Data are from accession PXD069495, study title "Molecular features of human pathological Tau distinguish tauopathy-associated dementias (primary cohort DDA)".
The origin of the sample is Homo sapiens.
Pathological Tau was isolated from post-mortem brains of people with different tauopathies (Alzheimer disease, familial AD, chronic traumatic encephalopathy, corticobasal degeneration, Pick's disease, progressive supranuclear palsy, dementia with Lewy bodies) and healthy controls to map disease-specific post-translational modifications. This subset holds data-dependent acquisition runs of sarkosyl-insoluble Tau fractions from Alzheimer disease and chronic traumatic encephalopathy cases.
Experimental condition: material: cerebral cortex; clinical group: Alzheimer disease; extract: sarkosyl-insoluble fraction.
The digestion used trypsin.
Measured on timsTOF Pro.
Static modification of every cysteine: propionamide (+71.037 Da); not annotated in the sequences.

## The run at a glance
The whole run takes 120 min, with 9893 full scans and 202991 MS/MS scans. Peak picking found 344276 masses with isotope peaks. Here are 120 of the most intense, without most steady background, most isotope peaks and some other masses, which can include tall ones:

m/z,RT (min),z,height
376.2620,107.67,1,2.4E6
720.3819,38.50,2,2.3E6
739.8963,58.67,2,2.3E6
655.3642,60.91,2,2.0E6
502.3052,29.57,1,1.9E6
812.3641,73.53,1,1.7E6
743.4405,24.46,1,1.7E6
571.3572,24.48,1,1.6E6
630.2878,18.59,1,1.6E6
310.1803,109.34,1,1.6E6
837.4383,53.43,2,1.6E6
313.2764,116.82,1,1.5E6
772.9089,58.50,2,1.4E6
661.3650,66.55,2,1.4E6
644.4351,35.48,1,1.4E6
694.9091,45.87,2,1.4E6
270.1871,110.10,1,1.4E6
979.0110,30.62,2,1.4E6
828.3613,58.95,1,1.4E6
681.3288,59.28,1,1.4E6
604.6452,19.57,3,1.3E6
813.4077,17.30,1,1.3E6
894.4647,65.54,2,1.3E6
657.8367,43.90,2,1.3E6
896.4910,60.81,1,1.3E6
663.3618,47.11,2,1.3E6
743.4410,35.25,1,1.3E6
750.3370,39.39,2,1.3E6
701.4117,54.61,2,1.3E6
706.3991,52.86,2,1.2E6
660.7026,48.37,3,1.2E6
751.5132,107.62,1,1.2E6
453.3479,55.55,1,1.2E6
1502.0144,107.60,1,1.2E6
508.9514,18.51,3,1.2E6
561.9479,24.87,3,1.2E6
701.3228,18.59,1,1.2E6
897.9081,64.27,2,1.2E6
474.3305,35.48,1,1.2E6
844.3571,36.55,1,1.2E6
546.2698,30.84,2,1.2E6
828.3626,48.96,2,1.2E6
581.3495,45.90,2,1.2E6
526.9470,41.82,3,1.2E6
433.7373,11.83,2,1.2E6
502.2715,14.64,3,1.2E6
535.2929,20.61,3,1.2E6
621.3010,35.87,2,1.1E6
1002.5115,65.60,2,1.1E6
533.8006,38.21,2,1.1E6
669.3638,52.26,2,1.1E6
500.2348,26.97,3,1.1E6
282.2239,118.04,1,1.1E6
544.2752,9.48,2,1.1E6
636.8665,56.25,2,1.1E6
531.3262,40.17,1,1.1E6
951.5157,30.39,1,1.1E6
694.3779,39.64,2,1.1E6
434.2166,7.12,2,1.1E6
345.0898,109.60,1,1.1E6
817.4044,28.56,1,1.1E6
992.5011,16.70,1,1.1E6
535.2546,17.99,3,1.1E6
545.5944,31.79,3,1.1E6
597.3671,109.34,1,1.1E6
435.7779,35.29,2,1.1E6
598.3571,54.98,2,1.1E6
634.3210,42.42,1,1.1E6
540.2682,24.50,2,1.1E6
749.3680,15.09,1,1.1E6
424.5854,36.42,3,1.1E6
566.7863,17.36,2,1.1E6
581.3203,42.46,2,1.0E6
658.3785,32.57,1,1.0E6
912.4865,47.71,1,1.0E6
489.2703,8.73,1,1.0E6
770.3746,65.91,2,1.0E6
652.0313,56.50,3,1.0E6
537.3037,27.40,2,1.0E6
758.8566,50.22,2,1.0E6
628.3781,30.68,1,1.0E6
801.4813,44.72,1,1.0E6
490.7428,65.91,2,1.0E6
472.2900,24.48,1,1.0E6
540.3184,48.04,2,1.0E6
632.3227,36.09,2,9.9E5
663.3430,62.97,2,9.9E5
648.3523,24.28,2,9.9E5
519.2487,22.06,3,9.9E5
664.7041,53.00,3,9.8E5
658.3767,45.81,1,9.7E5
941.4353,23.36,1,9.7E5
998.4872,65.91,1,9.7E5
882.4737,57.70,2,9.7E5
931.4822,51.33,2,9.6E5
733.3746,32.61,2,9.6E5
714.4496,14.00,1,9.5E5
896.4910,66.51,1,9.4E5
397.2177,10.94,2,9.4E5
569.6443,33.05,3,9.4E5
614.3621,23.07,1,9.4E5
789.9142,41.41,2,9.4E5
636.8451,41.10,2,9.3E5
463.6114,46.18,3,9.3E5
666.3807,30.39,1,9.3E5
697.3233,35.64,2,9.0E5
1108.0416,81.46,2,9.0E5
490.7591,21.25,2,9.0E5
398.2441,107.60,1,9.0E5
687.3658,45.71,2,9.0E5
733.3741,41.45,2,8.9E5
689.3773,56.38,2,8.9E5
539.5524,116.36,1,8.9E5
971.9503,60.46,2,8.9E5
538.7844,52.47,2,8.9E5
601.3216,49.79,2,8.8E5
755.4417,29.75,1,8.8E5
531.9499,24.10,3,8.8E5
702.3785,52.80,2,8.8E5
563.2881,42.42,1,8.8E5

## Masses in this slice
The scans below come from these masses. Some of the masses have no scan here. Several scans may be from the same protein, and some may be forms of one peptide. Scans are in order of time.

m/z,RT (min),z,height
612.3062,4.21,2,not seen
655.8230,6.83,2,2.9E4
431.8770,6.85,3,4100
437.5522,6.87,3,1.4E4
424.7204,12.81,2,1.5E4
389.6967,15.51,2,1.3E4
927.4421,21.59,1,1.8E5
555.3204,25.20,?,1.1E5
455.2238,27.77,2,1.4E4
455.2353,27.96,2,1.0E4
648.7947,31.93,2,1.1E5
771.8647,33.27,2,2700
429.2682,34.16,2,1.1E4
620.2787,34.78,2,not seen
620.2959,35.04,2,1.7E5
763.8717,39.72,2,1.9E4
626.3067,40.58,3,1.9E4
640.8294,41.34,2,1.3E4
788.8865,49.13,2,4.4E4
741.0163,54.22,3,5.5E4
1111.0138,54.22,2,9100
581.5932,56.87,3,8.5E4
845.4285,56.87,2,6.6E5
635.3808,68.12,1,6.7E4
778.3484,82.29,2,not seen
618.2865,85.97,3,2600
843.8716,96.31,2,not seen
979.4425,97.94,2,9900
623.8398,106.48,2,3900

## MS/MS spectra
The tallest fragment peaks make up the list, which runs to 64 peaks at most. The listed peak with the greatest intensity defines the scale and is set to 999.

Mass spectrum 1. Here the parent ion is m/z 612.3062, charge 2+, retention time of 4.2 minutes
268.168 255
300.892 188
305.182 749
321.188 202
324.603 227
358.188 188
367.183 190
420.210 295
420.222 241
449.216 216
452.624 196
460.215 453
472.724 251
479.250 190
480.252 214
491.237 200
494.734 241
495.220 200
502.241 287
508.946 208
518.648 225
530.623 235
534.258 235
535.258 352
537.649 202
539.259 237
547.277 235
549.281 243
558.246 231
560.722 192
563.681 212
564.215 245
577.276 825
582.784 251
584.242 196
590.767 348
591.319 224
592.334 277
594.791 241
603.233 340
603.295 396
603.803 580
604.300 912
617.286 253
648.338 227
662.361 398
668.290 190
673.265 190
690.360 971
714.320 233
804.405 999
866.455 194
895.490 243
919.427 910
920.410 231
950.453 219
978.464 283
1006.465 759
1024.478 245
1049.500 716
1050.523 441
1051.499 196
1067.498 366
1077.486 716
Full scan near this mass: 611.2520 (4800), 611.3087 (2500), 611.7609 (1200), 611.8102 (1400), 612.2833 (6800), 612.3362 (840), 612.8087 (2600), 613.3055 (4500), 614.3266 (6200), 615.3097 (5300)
Match: REYQLNDSAK (high, 99%)
Marked peaks: 305.182: y3 | 420.210: y4 | 449.216: b3 | 460.215: b7++ | 494.734: b8-H2O++ | 495.220: b8-NH3++ | 534.258: y5 | 539.259: b9++ | 549.281: a4 | 577.276: b4 | 603.295: precursor-H2O++ | 603.803: precursor-NH3++ | 662.361: a5 | 690.360: b5 | 804.405: b6 | 919.427: b7 | 978.464: a8 | 1006.465: b8 | 1049.500: y9-H2O | 1067.498: y9 | 1077.486: b9

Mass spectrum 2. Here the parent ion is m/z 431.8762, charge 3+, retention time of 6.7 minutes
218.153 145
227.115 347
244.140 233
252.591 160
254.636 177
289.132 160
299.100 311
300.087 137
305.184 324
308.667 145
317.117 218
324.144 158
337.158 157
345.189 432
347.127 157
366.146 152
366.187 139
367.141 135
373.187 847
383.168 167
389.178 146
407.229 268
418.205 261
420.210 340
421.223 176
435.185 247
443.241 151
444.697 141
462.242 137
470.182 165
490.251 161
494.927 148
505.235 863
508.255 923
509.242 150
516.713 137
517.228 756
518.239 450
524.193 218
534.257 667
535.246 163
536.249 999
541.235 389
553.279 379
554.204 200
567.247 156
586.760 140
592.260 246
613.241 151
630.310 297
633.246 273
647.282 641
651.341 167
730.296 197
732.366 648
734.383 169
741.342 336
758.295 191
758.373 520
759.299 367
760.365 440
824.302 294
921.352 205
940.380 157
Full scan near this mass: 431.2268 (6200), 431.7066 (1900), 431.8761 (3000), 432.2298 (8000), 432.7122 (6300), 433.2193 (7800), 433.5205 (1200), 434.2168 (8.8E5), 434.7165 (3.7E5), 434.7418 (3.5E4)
Compared with scan 1, the neutral mass is about 70.01 Da heavier. Recurring here: that scan's y3, y4 and y5. Moved by the same mass: that scan's b4 to 647.282 (b5 here), b5 to 760.365 (b6 here).
Match: SREYQ(-nh3)LNDSAK (medium, 75%); else something unlisted (very low, 25%)
Marked peaks: 218.153: y2 | 227.115: b2-NH3 | 244.140: b2 | 305.184: y3 | 324.144: b5++ | 345.189: a3 | 373.187: b3 | 420.210: y4 | 508.255: a4 | 517.228: y5-NH3 | 518.239: b4-H2O | 534.257: y5 | 536.249: b4 | 630.310: y6-NH3 | 647.282: b5 | 741.342: y7-NH3 | 758.373: y7 | 760.365: b6

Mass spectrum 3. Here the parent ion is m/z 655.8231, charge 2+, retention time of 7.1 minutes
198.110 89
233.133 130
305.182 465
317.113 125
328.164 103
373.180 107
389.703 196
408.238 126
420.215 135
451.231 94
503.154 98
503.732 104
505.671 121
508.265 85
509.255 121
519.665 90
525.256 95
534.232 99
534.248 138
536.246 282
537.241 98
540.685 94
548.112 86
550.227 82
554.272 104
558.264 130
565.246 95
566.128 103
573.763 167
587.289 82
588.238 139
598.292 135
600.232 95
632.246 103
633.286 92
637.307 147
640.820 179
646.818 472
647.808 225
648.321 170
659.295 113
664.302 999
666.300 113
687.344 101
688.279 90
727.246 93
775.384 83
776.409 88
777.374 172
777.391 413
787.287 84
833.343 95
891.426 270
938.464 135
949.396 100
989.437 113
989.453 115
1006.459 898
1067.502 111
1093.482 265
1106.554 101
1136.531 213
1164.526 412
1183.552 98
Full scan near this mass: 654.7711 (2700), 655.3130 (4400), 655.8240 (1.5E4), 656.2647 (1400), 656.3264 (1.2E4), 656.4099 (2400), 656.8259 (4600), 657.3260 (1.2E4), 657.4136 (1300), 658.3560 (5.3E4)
Relative to scan 1, this peptide measures about 87.03 Da heavier. Recurring here: that scan's y3, y4, y5 and y9. Moved by the same mass: that scan's b3 to 536.246 (b4 here), b4 to 664.302 (b5 here), b5 to 777.391 (b6 here), b6 to 891.426 (b7 here), b7 to 1006.459 (b8 here).
Match: SREYQLNDSAK (high, 99%)
Marked peaks: 305.182: y3 | 373.180: b3 | 420.215: y4 | 503.732: b8++ | 525.256: y9-H2O++ | 534.248: y5 | 536.246: b4 | 573.763: b10-H2O++ | 646.818: precursor-H2O++ | 664.302: b5 | 775.384: y7 | 777.391: b6 | 891.426: b7 | 938.464: y8 | 989.437: b8-NH3 | 1006.459: b8 | 1067.502: y9 | 1093.482: b9 | 1136.531: a10 | 1164.526: b10

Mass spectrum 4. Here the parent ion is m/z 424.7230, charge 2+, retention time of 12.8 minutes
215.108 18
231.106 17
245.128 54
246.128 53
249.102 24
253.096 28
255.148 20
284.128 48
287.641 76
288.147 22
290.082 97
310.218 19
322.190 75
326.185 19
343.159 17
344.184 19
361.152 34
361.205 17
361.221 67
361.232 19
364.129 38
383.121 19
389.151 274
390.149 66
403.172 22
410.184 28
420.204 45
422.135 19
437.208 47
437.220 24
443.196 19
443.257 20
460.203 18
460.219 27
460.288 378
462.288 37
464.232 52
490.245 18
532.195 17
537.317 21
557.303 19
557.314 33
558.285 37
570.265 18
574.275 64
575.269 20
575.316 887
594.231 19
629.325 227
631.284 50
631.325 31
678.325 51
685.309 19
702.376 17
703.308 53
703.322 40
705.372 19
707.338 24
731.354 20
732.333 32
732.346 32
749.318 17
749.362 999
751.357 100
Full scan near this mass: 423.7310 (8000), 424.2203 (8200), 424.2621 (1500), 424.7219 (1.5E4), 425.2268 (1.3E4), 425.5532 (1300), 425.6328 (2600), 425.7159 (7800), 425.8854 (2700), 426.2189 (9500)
Match: VCDVVSR (high, 98%)
Marked peaks: 245.128: y2-NH3 | 246.128: a2 | 290.082: int CD | 361.152: a3 | 361.221: y3 | 389.151: b3 | 443.257: y4-NH3 | 460.288: y4 | 557.303: y5-H2O | 558.285: y5-NH3 | 575.316: y5 | 731.354: y6-H2O | 732.333: y6-NH3 | 749.362: y6

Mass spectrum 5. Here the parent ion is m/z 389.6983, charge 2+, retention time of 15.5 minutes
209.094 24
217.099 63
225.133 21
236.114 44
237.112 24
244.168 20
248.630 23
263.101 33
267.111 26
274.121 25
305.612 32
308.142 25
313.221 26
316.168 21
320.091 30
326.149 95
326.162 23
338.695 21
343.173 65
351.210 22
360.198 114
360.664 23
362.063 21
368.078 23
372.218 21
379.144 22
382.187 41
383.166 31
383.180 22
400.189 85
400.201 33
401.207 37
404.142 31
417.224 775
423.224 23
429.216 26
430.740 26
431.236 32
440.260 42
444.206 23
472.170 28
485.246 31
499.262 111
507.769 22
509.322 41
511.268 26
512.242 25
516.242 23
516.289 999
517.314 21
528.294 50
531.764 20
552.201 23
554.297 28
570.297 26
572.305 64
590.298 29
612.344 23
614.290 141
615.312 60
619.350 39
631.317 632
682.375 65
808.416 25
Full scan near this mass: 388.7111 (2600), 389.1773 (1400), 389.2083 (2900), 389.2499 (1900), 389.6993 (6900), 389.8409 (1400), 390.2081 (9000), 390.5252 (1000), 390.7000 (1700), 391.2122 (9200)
Match: FDVGGQR (high, 98%)
Marked peaks: 263.101: b2 | 343.173: y3-NH3 | 360.198: y3 | 400.189: y4-NH3 | 417.224: y4 | 499.262: y5-NH3 | 516.289: y5 | 614.290: y6-NH3 | 631.317: y6

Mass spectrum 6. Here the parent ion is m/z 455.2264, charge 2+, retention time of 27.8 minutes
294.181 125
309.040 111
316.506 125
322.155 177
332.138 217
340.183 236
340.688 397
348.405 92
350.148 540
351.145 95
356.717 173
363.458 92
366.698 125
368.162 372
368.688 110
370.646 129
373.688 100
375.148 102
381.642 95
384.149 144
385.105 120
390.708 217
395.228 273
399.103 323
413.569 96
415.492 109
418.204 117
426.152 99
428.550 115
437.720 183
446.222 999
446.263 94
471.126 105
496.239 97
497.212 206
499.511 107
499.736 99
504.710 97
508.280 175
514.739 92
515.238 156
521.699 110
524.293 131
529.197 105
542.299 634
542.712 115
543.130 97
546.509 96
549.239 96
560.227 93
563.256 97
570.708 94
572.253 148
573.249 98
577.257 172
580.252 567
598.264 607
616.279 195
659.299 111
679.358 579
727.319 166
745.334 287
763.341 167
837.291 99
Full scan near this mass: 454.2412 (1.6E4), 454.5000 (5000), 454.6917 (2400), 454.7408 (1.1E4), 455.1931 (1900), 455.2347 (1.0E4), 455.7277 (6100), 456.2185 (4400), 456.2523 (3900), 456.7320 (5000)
Match: ETHFTFK (high, 99%)
Marked peaks: 294.181: y2 | 340.183: y5++ | 350.148: b3-H2O | 368.162: b3 | 390.708: y6++ | 395.228: y3 | 446.222: precursor-H2O++ | 497.212: b4-H2O | 524.293: y4-H2O | 542.299: y4 | 598.264: b5-H2O | 616.279: b5 | 679.358: y5 | 745.334: b6-H2O | 763.341: b6

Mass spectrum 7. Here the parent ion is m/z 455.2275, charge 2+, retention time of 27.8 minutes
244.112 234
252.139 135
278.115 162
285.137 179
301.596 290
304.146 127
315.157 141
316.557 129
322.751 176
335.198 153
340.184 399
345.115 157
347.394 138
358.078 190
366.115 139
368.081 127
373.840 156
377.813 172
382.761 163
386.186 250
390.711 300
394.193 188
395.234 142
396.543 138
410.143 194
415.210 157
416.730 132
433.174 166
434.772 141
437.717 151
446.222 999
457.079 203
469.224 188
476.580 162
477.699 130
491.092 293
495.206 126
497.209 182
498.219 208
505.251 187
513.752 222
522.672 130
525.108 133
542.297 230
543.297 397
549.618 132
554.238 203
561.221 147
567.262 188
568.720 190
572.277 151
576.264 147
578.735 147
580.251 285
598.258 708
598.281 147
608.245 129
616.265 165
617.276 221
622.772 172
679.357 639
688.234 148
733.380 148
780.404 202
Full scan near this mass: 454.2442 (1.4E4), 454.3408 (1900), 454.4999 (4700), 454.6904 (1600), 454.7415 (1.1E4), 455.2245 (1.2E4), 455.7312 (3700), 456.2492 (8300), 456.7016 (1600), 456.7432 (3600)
Same precursor as scan 6 and at about the same time. The peaks in common include scan 6's b5, y3, y4, y5, y5++ and y6++.
Match: ETHFTFK (fairly high, 95%)
Marked peaks: 340.184: y5++ | 390.711: y6++ | 395.234: y3 | 446.222: precursor-H2O++ | 497.209: b4-H2O | 542.297: y4 | 598.258: b5-H2O | 616.265: b5 | 679.357: y5 | 780.404: y6

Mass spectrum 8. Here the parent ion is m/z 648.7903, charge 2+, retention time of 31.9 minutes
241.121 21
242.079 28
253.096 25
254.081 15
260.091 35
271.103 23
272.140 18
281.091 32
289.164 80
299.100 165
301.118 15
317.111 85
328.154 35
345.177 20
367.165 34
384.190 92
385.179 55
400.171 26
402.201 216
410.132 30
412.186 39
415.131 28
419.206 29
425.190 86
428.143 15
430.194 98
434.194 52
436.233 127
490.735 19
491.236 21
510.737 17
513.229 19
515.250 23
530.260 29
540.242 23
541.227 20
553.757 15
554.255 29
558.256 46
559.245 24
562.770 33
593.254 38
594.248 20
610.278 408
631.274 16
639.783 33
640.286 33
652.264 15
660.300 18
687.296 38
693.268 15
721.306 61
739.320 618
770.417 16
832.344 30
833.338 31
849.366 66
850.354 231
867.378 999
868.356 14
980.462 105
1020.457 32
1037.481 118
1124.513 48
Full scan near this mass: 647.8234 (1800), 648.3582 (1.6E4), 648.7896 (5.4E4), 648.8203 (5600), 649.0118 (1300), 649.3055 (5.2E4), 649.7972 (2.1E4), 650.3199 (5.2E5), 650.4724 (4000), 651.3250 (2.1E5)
Match: GDSGIQECFNR (high, 99%)
Marked peaks: 242.079: b3-H2O | 260.091: b3 | 272.140: y2-NH3 | 289.164: y2 | 299.100: b4-H2O | 317.111: b4 | 402.201: a5 | 412.186: b5-H2O | 419.206: y3-NH3 | 425.190: y6-H2O++ | 430.194: b5 | 434.194: y6++ | 436.233: y3 | 490.735: y7++ | 491.236: y7++ M+1 | 510.737: y8-NH3++ | 530.260: a6 | 540.242: b6-H2O | 541.227: b6-NH3 | 553.757: y9-H2O++ | 554.255: y9-NH3++ | 558.256: b6 | 562.770: y9++ | 593.254: y4-NH3 | 610.278: y4 | 639.783: precursor-H2O++ | 640.286: precursor-H2O++ M+1 | 687.296: b7 | 721.306: y5-H2O | 739.320: y5 | 849.366: y6-H2O | 850.354: y6-NH3 | 867.378: y6 | 980.462: y7 | 1020.457: y8-NH3 | 1037.481: y8 | 1124.513: y9

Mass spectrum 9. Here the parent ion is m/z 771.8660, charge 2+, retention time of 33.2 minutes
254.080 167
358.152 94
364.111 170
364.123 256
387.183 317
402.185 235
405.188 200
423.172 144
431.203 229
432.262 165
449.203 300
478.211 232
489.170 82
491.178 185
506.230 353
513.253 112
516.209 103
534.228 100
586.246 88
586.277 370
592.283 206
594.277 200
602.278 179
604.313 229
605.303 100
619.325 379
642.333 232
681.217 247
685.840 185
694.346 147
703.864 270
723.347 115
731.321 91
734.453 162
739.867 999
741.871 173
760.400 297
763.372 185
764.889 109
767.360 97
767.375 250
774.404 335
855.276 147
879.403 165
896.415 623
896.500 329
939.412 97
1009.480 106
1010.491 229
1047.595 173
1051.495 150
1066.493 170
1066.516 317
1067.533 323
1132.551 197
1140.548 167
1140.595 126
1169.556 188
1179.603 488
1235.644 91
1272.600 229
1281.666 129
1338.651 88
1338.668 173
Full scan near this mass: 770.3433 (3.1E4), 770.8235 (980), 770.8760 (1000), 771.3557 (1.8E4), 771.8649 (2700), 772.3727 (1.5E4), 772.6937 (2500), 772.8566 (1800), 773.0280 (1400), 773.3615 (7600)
Match: M(ox)DTLGIEYGDKER (high, 99%)
Marked peaks: 364.123: b3 | 432.262: y3 | 506.230: a5 | 516.209: b5-H2O | 534.228: b5 | 604.313: y5 | 739.867: precursor-CH4SO++ | 767.375: y6 | 879.403: y7-NH3 | 896.415: y7 | 939.412: b8 | 1009.480: y8 | 1066.516: y9 | 1179.603: y10

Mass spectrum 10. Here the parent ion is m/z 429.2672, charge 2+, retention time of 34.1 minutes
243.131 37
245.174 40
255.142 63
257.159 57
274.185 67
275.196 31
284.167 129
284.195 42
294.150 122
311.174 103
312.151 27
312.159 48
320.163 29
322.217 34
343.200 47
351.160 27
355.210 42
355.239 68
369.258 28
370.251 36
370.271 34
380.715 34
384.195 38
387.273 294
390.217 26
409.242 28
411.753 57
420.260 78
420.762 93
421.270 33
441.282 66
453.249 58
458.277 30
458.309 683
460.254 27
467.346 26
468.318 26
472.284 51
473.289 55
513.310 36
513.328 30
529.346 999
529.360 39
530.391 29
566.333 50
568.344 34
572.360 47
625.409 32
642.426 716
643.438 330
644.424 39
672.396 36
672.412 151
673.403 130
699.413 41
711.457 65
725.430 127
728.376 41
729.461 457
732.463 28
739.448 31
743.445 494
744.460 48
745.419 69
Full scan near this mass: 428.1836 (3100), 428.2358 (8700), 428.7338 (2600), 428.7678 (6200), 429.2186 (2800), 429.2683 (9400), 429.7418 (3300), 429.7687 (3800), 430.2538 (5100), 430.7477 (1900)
Match: QSLAAIVR (high, 99%)
Marked peaks: 257.159: y2-NH3 | 274.185: y2 | 284.195: int AIV | 311.174: b3-H2O | 312.159: b3-NH3 | 343.200: int SLAA | 369.258: y3-H2O | 370.251: y3-NH3 | 387.273: y3 | 420.260: precursor-H2O++ | 441.282: y4-NH3 | 453.249: b5-H2O | 458.309: y4 | 529.346: y5 | 566.333: b6-H2O | 625.409: y6-NH3 | 642.426: y6 | 711.457: y7-H2O | 729.461: y7

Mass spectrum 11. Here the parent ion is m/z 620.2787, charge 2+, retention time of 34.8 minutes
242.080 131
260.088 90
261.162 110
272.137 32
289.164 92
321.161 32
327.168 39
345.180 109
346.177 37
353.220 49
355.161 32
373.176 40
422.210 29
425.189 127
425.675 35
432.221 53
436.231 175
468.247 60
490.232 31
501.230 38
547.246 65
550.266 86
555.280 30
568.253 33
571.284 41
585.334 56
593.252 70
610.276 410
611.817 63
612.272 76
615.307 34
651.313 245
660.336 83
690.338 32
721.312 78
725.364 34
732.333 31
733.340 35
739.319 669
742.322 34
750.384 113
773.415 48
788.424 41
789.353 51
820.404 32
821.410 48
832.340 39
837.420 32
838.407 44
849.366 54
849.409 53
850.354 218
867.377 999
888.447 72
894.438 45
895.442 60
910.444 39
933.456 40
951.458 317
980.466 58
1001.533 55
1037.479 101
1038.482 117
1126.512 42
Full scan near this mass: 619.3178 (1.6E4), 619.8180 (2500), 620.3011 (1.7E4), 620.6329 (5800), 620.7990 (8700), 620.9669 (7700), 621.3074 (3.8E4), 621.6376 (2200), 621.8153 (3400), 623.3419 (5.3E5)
Relative to scan 8, this peptide measures about 57.02 Da lighter. Shared peaks include scan 8's y2, y3, y4, y5, y6, y7 and y8. Moved by the same mass: scan 8's b4 to 260.088 (b3 here), b5 to 373.176 (b4 here), b6 to 501.230 (b5 here).
Match: DSGIQECFNR (high, 99%)
Marked peaks: 242.080: b3-H2O | 260.088: b3 | 272.137: y2-NH3 | 289.164: y2 | 345.180: a4 | 355.161: b4-H2O | 373.176: b4 | 425.189: y6-H2O++ | 425.675: y6-NH3++ | 436.231: y3 | 501.230: b5 | 593.252: y4-NH3 | 610.276: y4 | 721.312: y5-H2O | 739.319: y5 | 849.366: y6-H2O | 850.354: y6-NH3 | 867.377: y6 | 980.466: y7 | 1037.479: y8 | 1038.482: y8 M+1

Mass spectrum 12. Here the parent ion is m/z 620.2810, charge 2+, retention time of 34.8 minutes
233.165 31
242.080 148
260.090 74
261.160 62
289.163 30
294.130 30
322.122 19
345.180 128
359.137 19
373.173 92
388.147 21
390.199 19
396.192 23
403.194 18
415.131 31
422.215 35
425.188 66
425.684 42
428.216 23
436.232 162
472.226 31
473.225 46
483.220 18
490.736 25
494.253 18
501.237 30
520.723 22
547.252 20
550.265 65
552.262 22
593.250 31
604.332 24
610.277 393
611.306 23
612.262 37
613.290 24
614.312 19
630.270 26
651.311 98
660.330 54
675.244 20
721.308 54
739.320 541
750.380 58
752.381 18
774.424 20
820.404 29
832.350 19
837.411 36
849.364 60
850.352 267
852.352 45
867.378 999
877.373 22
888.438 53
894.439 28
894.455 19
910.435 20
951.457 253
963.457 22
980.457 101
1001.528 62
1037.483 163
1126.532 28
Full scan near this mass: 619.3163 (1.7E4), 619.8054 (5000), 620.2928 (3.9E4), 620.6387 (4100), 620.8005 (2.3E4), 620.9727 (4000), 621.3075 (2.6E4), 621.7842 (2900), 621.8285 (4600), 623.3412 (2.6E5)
The same precursor as scan 11 and at about the same time. The peaks in common include scan 11's b5, y2, y3, y4, y5, y6, y7 and y8.
Match: DSGIQECFNR (high, 99%)
Marked peaks: 242.080: b3-H2O | 260.090: b3 | 289.163: y2 | 294.130: int CF-CO | 322.122: int CF | 345.180: a4 | 373.173: b4 | 425.188: y6-H2O++ | 425.684: y6-NH3++ | 428.216: int GIQE | 436.232: y3 | 483.220: b5-H2O | 490.736: y7++ | 501.237: b5 | 593.250: y4-NH3 | 610.277: y4 | 612.262: b6-H2O | 630.270: b6 | 721.308: y5-H2O | 739.320: y5 | 849.364: y6-H2O | 850.352: y6-NH3 | 867.378: y6 | 980.457: y7 | 1037.483: y8

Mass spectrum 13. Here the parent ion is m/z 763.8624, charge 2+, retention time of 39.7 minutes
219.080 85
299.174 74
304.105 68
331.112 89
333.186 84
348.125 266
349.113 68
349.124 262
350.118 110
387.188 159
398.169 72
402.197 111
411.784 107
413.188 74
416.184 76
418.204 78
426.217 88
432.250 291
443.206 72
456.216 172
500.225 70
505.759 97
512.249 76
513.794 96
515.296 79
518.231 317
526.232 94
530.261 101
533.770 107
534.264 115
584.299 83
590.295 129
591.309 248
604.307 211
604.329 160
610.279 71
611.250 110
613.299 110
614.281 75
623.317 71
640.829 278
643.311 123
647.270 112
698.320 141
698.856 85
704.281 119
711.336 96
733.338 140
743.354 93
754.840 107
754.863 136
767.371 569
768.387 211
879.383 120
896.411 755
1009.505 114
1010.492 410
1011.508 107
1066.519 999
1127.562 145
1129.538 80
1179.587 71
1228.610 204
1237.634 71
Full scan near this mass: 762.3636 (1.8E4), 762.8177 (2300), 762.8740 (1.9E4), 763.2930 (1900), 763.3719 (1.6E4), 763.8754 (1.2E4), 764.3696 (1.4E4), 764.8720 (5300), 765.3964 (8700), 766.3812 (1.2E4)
Relative to scan 9, the neutral mass is about 16.01 Da lighter. Recurring here: scan 9's y5, y6, y7, y9 and y10. Shifted by that mass: scan 9's b3 to 348.125, b5 to 518.231.
Match: MDTLGIEYGDKER (high, 99%)
Marked peaks: 219.080: a2 | 348.125: b3 | 387.188: int DTLG | 432.250: y3 | 500.225: b5-H2O | 518.231: b5 | 530.261: y4-NH3 | 533.770: y9++ | 590.295: y10++ | 604.307: y5 | 613.299: b6-H2O | 640.829: y11++ | 754.863: precursor-H2O++ | 767.371: y6 | 879.383: y7-NH3 | 896.411: y7 | 1009.505: y8 | 1066.519: y9 | 1179.587: y10

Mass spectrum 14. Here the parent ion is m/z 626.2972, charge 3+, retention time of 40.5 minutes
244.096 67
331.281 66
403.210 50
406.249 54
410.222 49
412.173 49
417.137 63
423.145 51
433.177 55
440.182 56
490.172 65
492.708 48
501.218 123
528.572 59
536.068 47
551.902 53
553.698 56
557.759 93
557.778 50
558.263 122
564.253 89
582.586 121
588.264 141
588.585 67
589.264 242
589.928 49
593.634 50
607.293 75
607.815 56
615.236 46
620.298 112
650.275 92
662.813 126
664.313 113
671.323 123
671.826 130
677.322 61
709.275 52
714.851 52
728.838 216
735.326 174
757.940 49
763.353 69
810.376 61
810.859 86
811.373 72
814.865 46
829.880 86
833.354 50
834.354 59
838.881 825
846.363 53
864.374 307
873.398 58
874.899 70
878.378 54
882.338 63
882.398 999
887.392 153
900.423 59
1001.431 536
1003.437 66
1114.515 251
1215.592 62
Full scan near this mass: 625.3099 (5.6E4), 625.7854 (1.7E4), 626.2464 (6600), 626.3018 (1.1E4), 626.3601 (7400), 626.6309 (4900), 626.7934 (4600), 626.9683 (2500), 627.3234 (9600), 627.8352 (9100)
Match: LSGYDQVLHEDETTNR (high, 99%)
Marked peaks: 492.708: y8-NH3++ | 501.218: y8++ | 557.759: y9++ | 558.263: y9++ M+1 | 607.293: y10++ | 620.298: y5 | 662.813: y11-NH3++ | 671.323: y11++ | 671.826: y11++ M+1 | 728.838: y12++ | 735.326: y6 | 763.353: b7 | 810.376: y13++ | 829.880: y14-H2O++ | 838.881: y14++ | 846.363: y7-H2O | 864.374: y7 | 873.398: y15-H2O++ | 882.398: y15++ | 1001.431: y8 | 1114.515: y9

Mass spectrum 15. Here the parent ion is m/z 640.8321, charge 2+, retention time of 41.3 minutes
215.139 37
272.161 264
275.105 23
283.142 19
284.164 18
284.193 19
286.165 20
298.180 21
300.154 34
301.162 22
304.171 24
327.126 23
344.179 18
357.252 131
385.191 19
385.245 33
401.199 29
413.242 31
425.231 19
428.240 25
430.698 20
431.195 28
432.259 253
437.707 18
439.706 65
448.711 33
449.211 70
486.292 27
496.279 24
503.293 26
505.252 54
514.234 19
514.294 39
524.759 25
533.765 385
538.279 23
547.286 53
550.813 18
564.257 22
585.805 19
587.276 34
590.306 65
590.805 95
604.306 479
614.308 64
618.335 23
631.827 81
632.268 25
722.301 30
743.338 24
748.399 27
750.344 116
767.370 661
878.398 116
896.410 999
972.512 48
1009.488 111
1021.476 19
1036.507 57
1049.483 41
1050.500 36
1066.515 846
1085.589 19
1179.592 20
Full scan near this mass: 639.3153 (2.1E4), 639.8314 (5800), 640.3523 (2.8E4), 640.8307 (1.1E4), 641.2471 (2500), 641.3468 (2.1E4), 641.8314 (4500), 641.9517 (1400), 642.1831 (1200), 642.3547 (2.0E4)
Compared with scan 13, this peptide measures about 246.06 Da lighter. Shared peaks include that scan's y5, y6, y7, y8, y9, y9++, y10 and y10++.
Match: TLGIEYGDKER (high, 99%)
Marked peaks: 215.139: b2 | 272.161: b3 | 300.154: int GIE | 357.252: a4 | 385.245: b4 | 413.242: int LGIE | 432.259: y3 | 439.706: y7-H2O++ | 448.711: y7++ | 486.292: a5 | 496.279: b5-H2O | 505.252: y8++ | 514.294: b5 | 524.759: y9-H2O++ | 533.765: y9++ | 547.286: y4 | 587.276: y5-NH3 | 590.306: y10++ | 590.805: y10++ M+1 | 604.306: y5 | 631.827: precursor-H2O++ | 750.344: y6-NH3 | 767.370: y6 | 878.398: y7-H2O | 896.410: y7 | 1009.488: y8 | 1049.483: y9-NH3 | 1066.515: y9 | 1179.592: y10

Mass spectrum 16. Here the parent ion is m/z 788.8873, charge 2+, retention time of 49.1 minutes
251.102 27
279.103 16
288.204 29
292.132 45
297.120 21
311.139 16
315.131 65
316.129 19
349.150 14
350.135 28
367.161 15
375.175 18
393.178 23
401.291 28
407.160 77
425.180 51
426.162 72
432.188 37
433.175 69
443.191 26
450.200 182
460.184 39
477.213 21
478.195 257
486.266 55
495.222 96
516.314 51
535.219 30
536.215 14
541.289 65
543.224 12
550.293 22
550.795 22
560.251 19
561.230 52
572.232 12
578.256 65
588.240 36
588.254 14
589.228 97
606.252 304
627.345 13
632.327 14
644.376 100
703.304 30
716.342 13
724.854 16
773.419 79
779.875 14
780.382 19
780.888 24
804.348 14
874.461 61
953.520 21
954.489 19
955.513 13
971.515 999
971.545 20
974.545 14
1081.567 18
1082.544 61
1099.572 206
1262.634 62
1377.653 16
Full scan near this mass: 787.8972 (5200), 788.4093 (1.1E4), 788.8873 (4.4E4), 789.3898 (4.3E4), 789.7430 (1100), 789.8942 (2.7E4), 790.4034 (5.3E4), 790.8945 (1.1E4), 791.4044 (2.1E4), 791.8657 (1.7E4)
Match: GAADYQPTEQDILR (high, 99%)
Marked peaks: 288.204: y2 | 292.132: int YQ | 297.120: b4-H2O | 315.131: b4 | 350.135: int ADY | 401.291: y3 | 407.160: int DYQ | 450.200: a5 | 460.184: b5-H2O | 478.195: b5 | 486.266: y8++ | 516.314: y4 | 541.289: y9-H2O++ | 550.293: y9++ | 550.795: y9++ M+1 | 578.256: a6 | 588.240: b6-H2O | 589.228: b6-NH3 | 606.252: b6 | 627.345: y5-NH3 | 644.376: y5 | 703.304: b7 | 716.342: y12-NH3++ | 724.854: y12++ | 773.419: y6 | 779.875: precursor-H2O++ | 780.382: precursor-NH3++ | 780.888: precursor-NH3++ M+1 | 804.348: b8 | 874.461: y7 | 953.520: y8-H2O | 954.489: y8-NH3 | 971.515: y8 | 1081.567: y9-H2O | 1082.544: y9-NH3 | 1099.572: y9 | 1262.634: y10 | 1377.653: y11

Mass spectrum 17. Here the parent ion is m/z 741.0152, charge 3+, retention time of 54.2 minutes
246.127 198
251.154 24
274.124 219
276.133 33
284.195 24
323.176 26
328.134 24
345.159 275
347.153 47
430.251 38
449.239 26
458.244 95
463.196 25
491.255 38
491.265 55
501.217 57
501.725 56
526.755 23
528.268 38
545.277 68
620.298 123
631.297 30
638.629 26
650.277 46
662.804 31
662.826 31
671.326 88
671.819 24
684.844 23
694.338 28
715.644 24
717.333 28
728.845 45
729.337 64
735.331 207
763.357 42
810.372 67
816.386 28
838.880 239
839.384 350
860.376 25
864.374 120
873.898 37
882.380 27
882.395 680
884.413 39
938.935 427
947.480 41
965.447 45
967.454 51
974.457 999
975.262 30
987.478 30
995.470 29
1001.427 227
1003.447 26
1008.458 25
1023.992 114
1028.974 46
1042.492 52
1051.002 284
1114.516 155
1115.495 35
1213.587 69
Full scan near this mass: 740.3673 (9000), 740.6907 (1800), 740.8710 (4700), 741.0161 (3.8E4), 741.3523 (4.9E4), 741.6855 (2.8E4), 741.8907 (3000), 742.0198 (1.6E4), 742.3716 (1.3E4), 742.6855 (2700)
Relative to scan 14, this peptide measures about 344.15 Da heavier. Shared peaks include that scan's y8, y8++, y9, y11++, y12++, y13++, y14++ and y15++.
Match: CVALSGYDQVLHEDETTNR (high, 99%)
Marked peaks: 246.127: y4++ | 274.124: b2 | 284.195: int VAL | 345.159: b3 | 430.251: a4 | 458.244: b4 | 491.255: y4 | 501.217: y8++ | 545.277: b5 | 620.298: y5 | 662.804: y11-NH3++ | 671.326: y11++ | 728.845: y12++ | 735.331: y6 | 810.372: y13++ | 838.880: y14++ | 839.384: y14++ M+1 | 864.374: y7 | 873.898: y15-NH3++ | 882.395: y15++ | 938.935: y16++ | 965.447: y17-H2O++ | 974.457: y17++ | 1001.427: y8 | 1008.458: b9 | 1023.992: y18++ | 1114.516: y9 | 1213.587: y10

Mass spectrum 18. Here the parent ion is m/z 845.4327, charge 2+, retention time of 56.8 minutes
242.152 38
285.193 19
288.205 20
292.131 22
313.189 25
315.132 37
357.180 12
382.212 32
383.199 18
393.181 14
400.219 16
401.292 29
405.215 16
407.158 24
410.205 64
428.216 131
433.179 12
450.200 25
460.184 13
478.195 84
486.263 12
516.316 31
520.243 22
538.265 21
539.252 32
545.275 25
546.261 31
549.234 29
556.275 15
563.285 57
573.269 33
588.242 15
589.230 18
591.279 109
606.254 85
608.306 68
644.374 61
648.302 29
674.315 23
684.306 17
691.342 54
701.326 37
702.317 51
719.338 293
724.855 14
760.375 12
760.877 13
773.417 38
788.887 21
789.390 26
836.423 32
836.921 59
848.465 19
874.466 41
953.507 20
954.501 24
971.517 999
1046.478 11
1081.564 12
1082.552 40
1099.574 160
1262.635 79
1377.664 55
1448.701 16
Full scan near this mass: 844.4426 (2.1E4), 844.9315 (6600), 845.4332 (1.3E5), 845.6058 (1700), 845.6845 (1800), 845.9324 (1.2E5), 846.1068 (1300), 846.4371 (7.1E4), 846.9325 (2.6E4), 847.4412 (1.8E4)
Against scan 16, the neutral mass is about 113.09 Da heavier. The peaks in common include that scan's y6, y7, y8, y8++, y9, y10, y11 and y12++. Shifted by that mass: that scan's b4 to 428.216 (b5 here), b5 to 591.279 (b6 here), b6 to 719.338 (b7 here).
Match: IGAADYQPTEQDILR (high, 99%)
Marked peaks: 242.152: b3 | 285.193: a4 | 288.205: y2 | 292.131: int YQ | 313.189: b4 | 315.132: int GAAD | 357.180: int QDI | 400.219: a5 | 401.292: y3 | 407.158: int DYQ | 410.205: b5-H2O | 428.216: b5 | 478.195: int ADYQ | 486.263: y8++ | 516.316: y4 | 563.285: a6 | 573.269: b6-H2O | 591.279: b6 | 644.374: y5 | 691.342: a7 | 701.326: b7-H2O | 702.317: b7-NH3 | 719.338: b7 | 724.855: y12++ | 760.375: y13++ | 760.877: y13++ M+1 | 773.417: y6 | 788.887: y14++ | 789.390: y14++ M+1 | 836.423: precursor-H2O++ | 836.921: precursor-NH3++ | 874.466: y7 | 953.507: y8-H2O | 954.501: y8-NH3 | 971.517: y8 | 1046.478: b10 | 1081.564: y9-H2O | 1082.552: y9-NH3 | 1099.574: y9 | 1262.635: y10 | 1377.664: y11 | 1448.701: y12

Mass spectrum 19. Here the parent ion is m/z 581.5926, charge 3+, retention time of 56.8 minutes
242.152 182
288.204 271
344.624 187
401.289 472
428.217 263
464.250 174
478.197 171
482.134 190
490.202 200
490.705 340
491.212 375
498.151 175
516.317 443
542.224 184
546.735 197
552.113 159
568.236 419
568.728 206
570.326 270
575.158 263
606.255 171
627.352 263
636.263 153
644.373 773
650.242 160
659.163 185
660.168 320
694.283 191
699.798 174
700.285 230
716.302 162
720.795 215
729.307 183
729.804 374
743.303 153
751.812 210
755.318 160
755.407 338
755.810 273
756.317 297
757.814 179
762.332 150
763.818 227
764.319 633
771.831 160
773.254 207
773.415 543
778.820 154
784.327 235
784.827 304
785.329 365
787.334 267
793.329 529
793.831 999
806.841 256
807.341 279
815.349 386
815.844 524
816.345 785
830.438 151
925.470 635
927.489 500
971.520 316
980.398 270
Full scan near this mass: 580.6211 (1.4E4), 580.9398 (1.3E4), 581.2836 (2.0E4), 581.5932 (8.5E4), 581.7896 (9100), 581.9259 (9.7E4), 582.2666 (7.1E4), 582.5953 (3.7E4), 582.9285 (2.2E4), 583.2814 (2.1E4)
Relative to scan 18, the neutral mass is about 52.91 Da heavier. Shared peaks include scan 18's b3, y2, y3, y4, y5, y6 and y8. Moved by the same mass, divided by the ion's charge: that scan's y14++ to 815.349.
Match: IGAADYQPTEQDILR with an iron(III) ion in place of three protons (+52.911 Da) (unlocalised) (fairly high, 90%)
Marked peaks: 242.152: b3 | 288.204: y2 | 401.289: y3 | 516.317: y4 | 627.352: y5-NH3 | 644.373: y5 | 755.407: y6-H2O | 773.415: y6 | 806.841: y14-NH3++ | 807.341: y14-NH3++ M+1 | 815.349: y14++ | 815.844: y14++ M+1 | 816.345: y14++ M+2 | 971.520: y8

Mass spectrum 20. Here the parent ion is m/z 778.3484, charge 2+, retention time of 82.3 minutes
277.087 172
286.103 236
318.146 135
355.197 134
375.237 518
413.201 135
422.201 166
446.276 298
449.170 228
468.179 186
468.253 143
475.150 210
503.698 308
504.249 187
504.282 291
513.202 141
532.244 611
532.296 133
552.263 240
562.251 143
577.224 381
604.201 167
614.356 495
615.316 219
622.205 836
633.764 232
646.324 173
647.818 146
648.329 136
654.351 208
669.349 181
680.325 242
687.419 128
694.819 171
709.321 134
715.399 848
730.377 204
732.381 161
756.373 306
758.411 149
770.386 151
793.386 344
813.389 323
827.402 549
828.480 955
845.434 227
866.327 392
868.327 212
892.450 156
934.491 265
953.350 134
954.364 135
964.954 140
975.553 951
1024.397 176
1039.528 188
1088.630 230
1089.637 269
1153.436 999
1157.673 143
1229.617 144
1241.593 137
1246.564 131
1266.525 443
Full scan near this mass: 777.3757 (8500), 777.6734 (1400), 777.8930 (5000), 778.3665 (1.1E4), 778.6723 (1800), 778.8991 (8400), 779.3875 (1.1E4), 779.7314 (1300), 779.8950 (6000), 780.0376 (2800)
Match: M(ox)EDTEPFSAELLSA (high, 99%)
Marked peaks: 277.087: b2 | 475.150: b4-H2O | 532.244: int PFSAE | 532.296: y5 | 622.205: b5 | 866.327: b7 | 934.491: y9 | 953.350: b8 | 1024.397: b9 | 1153.436: b10 | 1266.525: b11

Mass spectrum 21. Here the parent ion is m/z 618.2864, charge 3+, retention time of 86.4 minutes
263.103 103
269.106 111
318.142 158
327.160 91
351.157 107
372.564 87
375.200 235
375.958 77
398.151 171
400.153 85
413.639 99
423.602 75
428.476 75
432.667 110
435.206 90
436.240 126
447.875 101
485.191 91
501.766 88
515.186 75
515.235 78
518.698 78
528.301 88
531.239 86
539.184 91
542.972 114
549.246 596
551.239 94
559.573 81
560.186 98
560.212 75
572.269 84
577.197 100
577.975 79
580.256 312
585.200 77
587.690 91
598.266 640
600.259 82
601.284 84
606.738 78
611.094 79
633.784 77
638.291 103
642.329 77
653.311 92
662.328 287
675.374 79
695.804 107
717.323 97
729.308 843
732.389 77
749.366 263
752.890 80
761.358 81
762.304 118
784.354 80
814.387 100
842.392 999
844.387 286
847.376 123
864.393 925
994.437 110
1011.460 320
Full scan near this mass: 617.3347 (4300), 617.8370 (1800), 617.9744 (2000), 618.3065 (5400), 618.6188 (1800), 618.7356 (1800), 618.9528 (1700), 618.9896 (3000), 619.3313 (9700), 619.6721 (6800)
Match: MHESLMLFDSICNNK (high, 99%)
Marked peaks: 263.103: int FD | 269.106: b2 | 375.200: y3 | 398.151: b3 | 531.239: y4-H2O | 549.246: y4 | 580.256: b5-H2O | 598.266: b5 | 662.328: y5 | 729.308: b6 | 749.366: y6 | 784.354: y13-NH3++ | 842.392: b7 | 864.393: y7 | 994.437: y8-NH3 | 1011.460: y8

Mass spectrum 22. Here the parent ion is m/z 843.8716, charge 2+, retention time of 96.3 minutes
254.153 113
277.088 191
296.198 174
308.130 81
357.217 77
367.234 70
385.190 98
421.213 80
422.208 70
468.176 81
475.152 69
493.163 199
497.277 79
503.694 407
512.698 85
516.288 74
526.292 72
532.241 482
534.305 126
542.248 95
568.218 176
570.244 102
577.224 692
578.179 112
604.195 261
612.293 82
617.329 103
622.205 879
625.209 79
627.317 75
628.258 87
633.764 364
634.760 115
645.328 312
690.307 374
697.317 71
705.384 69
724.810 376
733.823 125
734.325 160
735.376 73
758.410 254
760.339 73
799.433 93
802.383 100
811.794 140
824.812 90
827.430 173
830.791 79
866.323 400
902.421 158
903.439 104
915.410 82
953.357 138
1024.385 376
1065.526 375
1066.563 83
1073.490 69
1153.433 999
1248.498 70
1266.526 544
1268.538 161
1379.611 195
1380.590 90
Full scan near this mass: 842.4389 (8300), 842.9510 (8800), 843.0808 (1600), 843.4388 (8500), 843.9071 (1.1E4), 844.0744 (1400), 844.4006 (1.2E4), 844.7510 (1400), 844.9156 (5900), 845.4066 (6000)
Compared with scan 20, this peptide measures about 131.05 Da heavier. The peaks in common include that scan's b2, b5, b7, b8, b9, b10 and b11. Shifted by that mass: scan 20's y9 to 1065.526 (y10 here).
Match: M(ox)EDTEPFSAELLSAM (high, 99%)
Marked peaks: 277.088: b2 | 308.130: y3 | 421.213: y4 | 475.152: b4-H2O | 493.163: b4 | 516.288: y5-H2O | 532.241: int PFSAE | 534.305: y5 | 604.195: b5-H2O | 622.205: b5 | 645.328: y6-H2O | 866.323: b7 | 953.357: b8 | 1024.385: b9 | 1065.526: y10 | 1153.433: b10 | 1248.498: b11-H2O | 1266.526: b11 | 1379.611: b12

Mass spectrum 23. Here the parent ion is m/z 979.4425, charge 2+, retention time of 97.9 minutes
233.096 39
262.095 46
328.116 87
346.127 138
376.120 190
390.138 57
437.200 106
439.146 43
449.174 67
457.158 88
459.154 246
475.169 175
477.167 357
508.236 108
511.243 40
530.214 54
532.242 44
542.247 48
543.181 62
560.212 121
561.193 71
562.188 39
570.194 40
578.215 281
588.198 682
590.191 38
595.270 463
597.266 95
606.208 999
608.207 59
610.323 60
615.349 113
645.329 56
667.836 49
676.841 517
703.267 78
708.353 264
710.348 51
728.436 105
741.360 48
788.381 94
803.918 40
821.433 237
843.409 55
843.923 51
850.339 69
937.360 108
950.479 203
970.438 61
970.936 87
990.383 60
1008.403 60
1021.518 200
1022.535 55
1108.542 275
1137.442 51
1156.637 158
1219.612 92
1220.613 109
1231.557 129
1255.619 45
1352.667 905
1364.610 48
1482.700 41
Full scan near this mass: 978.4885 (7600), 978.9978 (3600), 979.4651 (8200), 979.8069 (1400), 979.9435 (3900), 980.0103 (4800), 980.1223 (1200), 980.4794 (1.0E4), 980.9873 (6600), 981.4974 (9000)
Match: MEDTEPFSAELLSAMMR (high, 99%)
Marked peaks: 233.096: a2 | 328.116: int EDT-H2O | 346.127: int EDT | 376.120: b3 | 437.200: y3 | 449.174: a4 | 459.154: b4-H2O | 475.169: int EDTE | 477.167: b4 | 508.236: y4 | 532.242: int PFSAE | 578.215: a5 | 588.198: b5-H2O | 595.270: y5 | 606.208: b5 | 645.329: int PFSAEL | 667.836: y12-H2O++ | 676.841: y12++ | 703.267: b6 | 708.353: y6 | 741.360: y13++ | 821.433: y7 | 850.339: b7 | 937.360: b8 | 950.479: y8 | 970.438: precursor-H2O++ | 970.936: precursor-NH3++ | 990.383: b9-H2O | 1008.403: b9 | 1021.518: y9 | 1108.542: y10 | 1137.442: b10 | 1255.619: y11 | 1352.667: y12

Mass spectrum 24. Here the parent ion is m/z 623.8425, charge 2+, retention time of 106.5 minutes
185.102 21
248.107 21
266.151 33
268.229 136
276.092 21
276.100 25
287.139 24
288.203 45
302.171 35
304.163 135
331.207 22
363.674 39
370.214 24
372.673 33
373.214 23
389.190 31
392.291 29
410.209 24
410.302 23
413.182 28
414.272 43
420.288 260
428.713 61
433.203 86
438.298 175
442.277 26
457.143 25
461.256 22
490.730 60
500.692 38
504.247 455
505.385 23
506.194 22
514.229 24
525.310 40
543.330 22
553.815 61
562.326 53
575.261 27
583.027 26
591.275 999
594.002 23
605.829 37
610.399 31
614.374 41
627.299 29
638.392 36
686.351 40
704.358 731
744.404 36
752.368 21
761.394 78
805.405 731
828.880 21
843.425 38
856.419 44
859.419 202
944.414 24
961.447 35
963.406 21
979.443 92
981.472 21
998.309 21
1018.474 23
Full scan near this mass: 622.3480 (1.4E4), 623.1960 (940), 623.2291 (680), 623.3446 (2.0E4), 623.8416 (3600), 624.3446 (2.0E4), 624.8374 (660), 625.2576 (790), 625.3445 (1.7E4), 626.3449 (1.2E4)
Match: (myr)-GCTLSAEER (fairly high, 90%)
Marked peaks: 248.107: int CT-CO | 268.229: b1 | 276.100: int CT | 287.139: y2-NH3 | 302.171: int TLS | 304.163: y2 | 414.272: a2 | 433.203: y3 | 442.277: b2 | 504.247: y4 | 525.310: b3-H2O | 543.330: b3 | 591.275: y5 | 638.392: b4-H2O | 686.351: y6-H2O | 704.358: y6 | 805.405: y7 | 961.447: y8-H2O | 979.443: y8

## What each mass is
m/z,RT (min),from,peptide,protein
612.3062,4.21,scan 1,REYQLNDSAK,GNAO1
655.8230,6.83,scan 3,SREYQLNDSAK,GNAO1
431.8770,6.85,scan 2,SREYQ(-nh3)LNDSAK (uncertain),"GNAO1, if the peptide is right"
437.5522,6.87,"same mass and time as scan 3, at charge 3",SREYQLNDSAK,GNAO1
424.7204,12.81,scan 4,VCDVVSR,GNAO1
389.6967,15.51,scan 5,FDVGGQR,GNAO1 (or a close relative)
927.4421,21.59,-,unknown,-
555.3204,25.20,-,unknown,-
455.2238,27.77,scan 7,ETHFTFK,GNAO1 (or a close relative)
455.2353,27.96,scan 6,ETHFTFK,GNAO1 (or a close relative)
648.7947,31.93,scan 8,GDSGIQECFNR,GNAO1
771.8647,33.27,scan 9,M(ox)DTLGIEYGDKER,GNAO1
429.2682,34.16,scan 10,QSLAAIVR,GNAO1
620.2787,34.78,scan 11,DSGIQECFNR,GNAO1
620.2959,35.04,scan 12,DSGIQECFNR,GNAO1
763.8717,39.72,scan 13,MDTLGIEYGDKER,GNAO1
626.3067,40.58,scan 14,LSGYDQVLHEDETTNR,GNAO1
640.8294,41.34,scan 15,TLGIEYGDKER,GNAO1
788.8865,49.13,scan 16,GAADYQPTEQDILR,GNAO1
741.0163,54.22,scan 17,CVALSGYDQVLHEDETTNR,GNAO1
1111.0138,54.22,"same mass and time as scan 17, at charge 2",CVALSGYDQVLHEDETTNR,GNAO1
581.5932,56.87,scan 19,"IGAADYQPTEQDILR, carrying an iron(III) ion in place of three protons (+52.911 Da) at an undetermined site",GNAO1
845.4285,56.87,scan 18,IGAADYQPTEQDILR,GNAO1
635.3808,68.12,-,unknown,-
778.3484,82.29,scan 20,M(ox)EDTEPFSAELLSA,GNAO1
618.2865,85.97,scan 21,MHESLMLFDSICNNK,GNAO1
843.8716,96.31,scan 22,M(ox)EDTEPFSAELLSAM,GNAO1
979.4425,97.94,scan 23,MEDTEPFSAELLSAMMR,GNAO1
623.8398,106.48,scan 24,(myr)-GCTLSAEER,GNAO1

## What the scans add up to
- Scans 1, 3, 4, 5, 6, 7, 8, 9, 10, 11, 12, 13, 14, 15, 16, 17, 18, 19, 20, 21, 22, 23 and 24: 19 peptides of Guanine nucleotide-binding protein G(o) subunit alpha (GNAO1, P09471). These scans cover residues 2-10, 79-86, 88-100, 107-130, 133-154, 163-177, 187-193, 200-206 and 225-258 of its 354 residues. 2 of the peptides could also come from a close relative. Scan 2 may belong here too.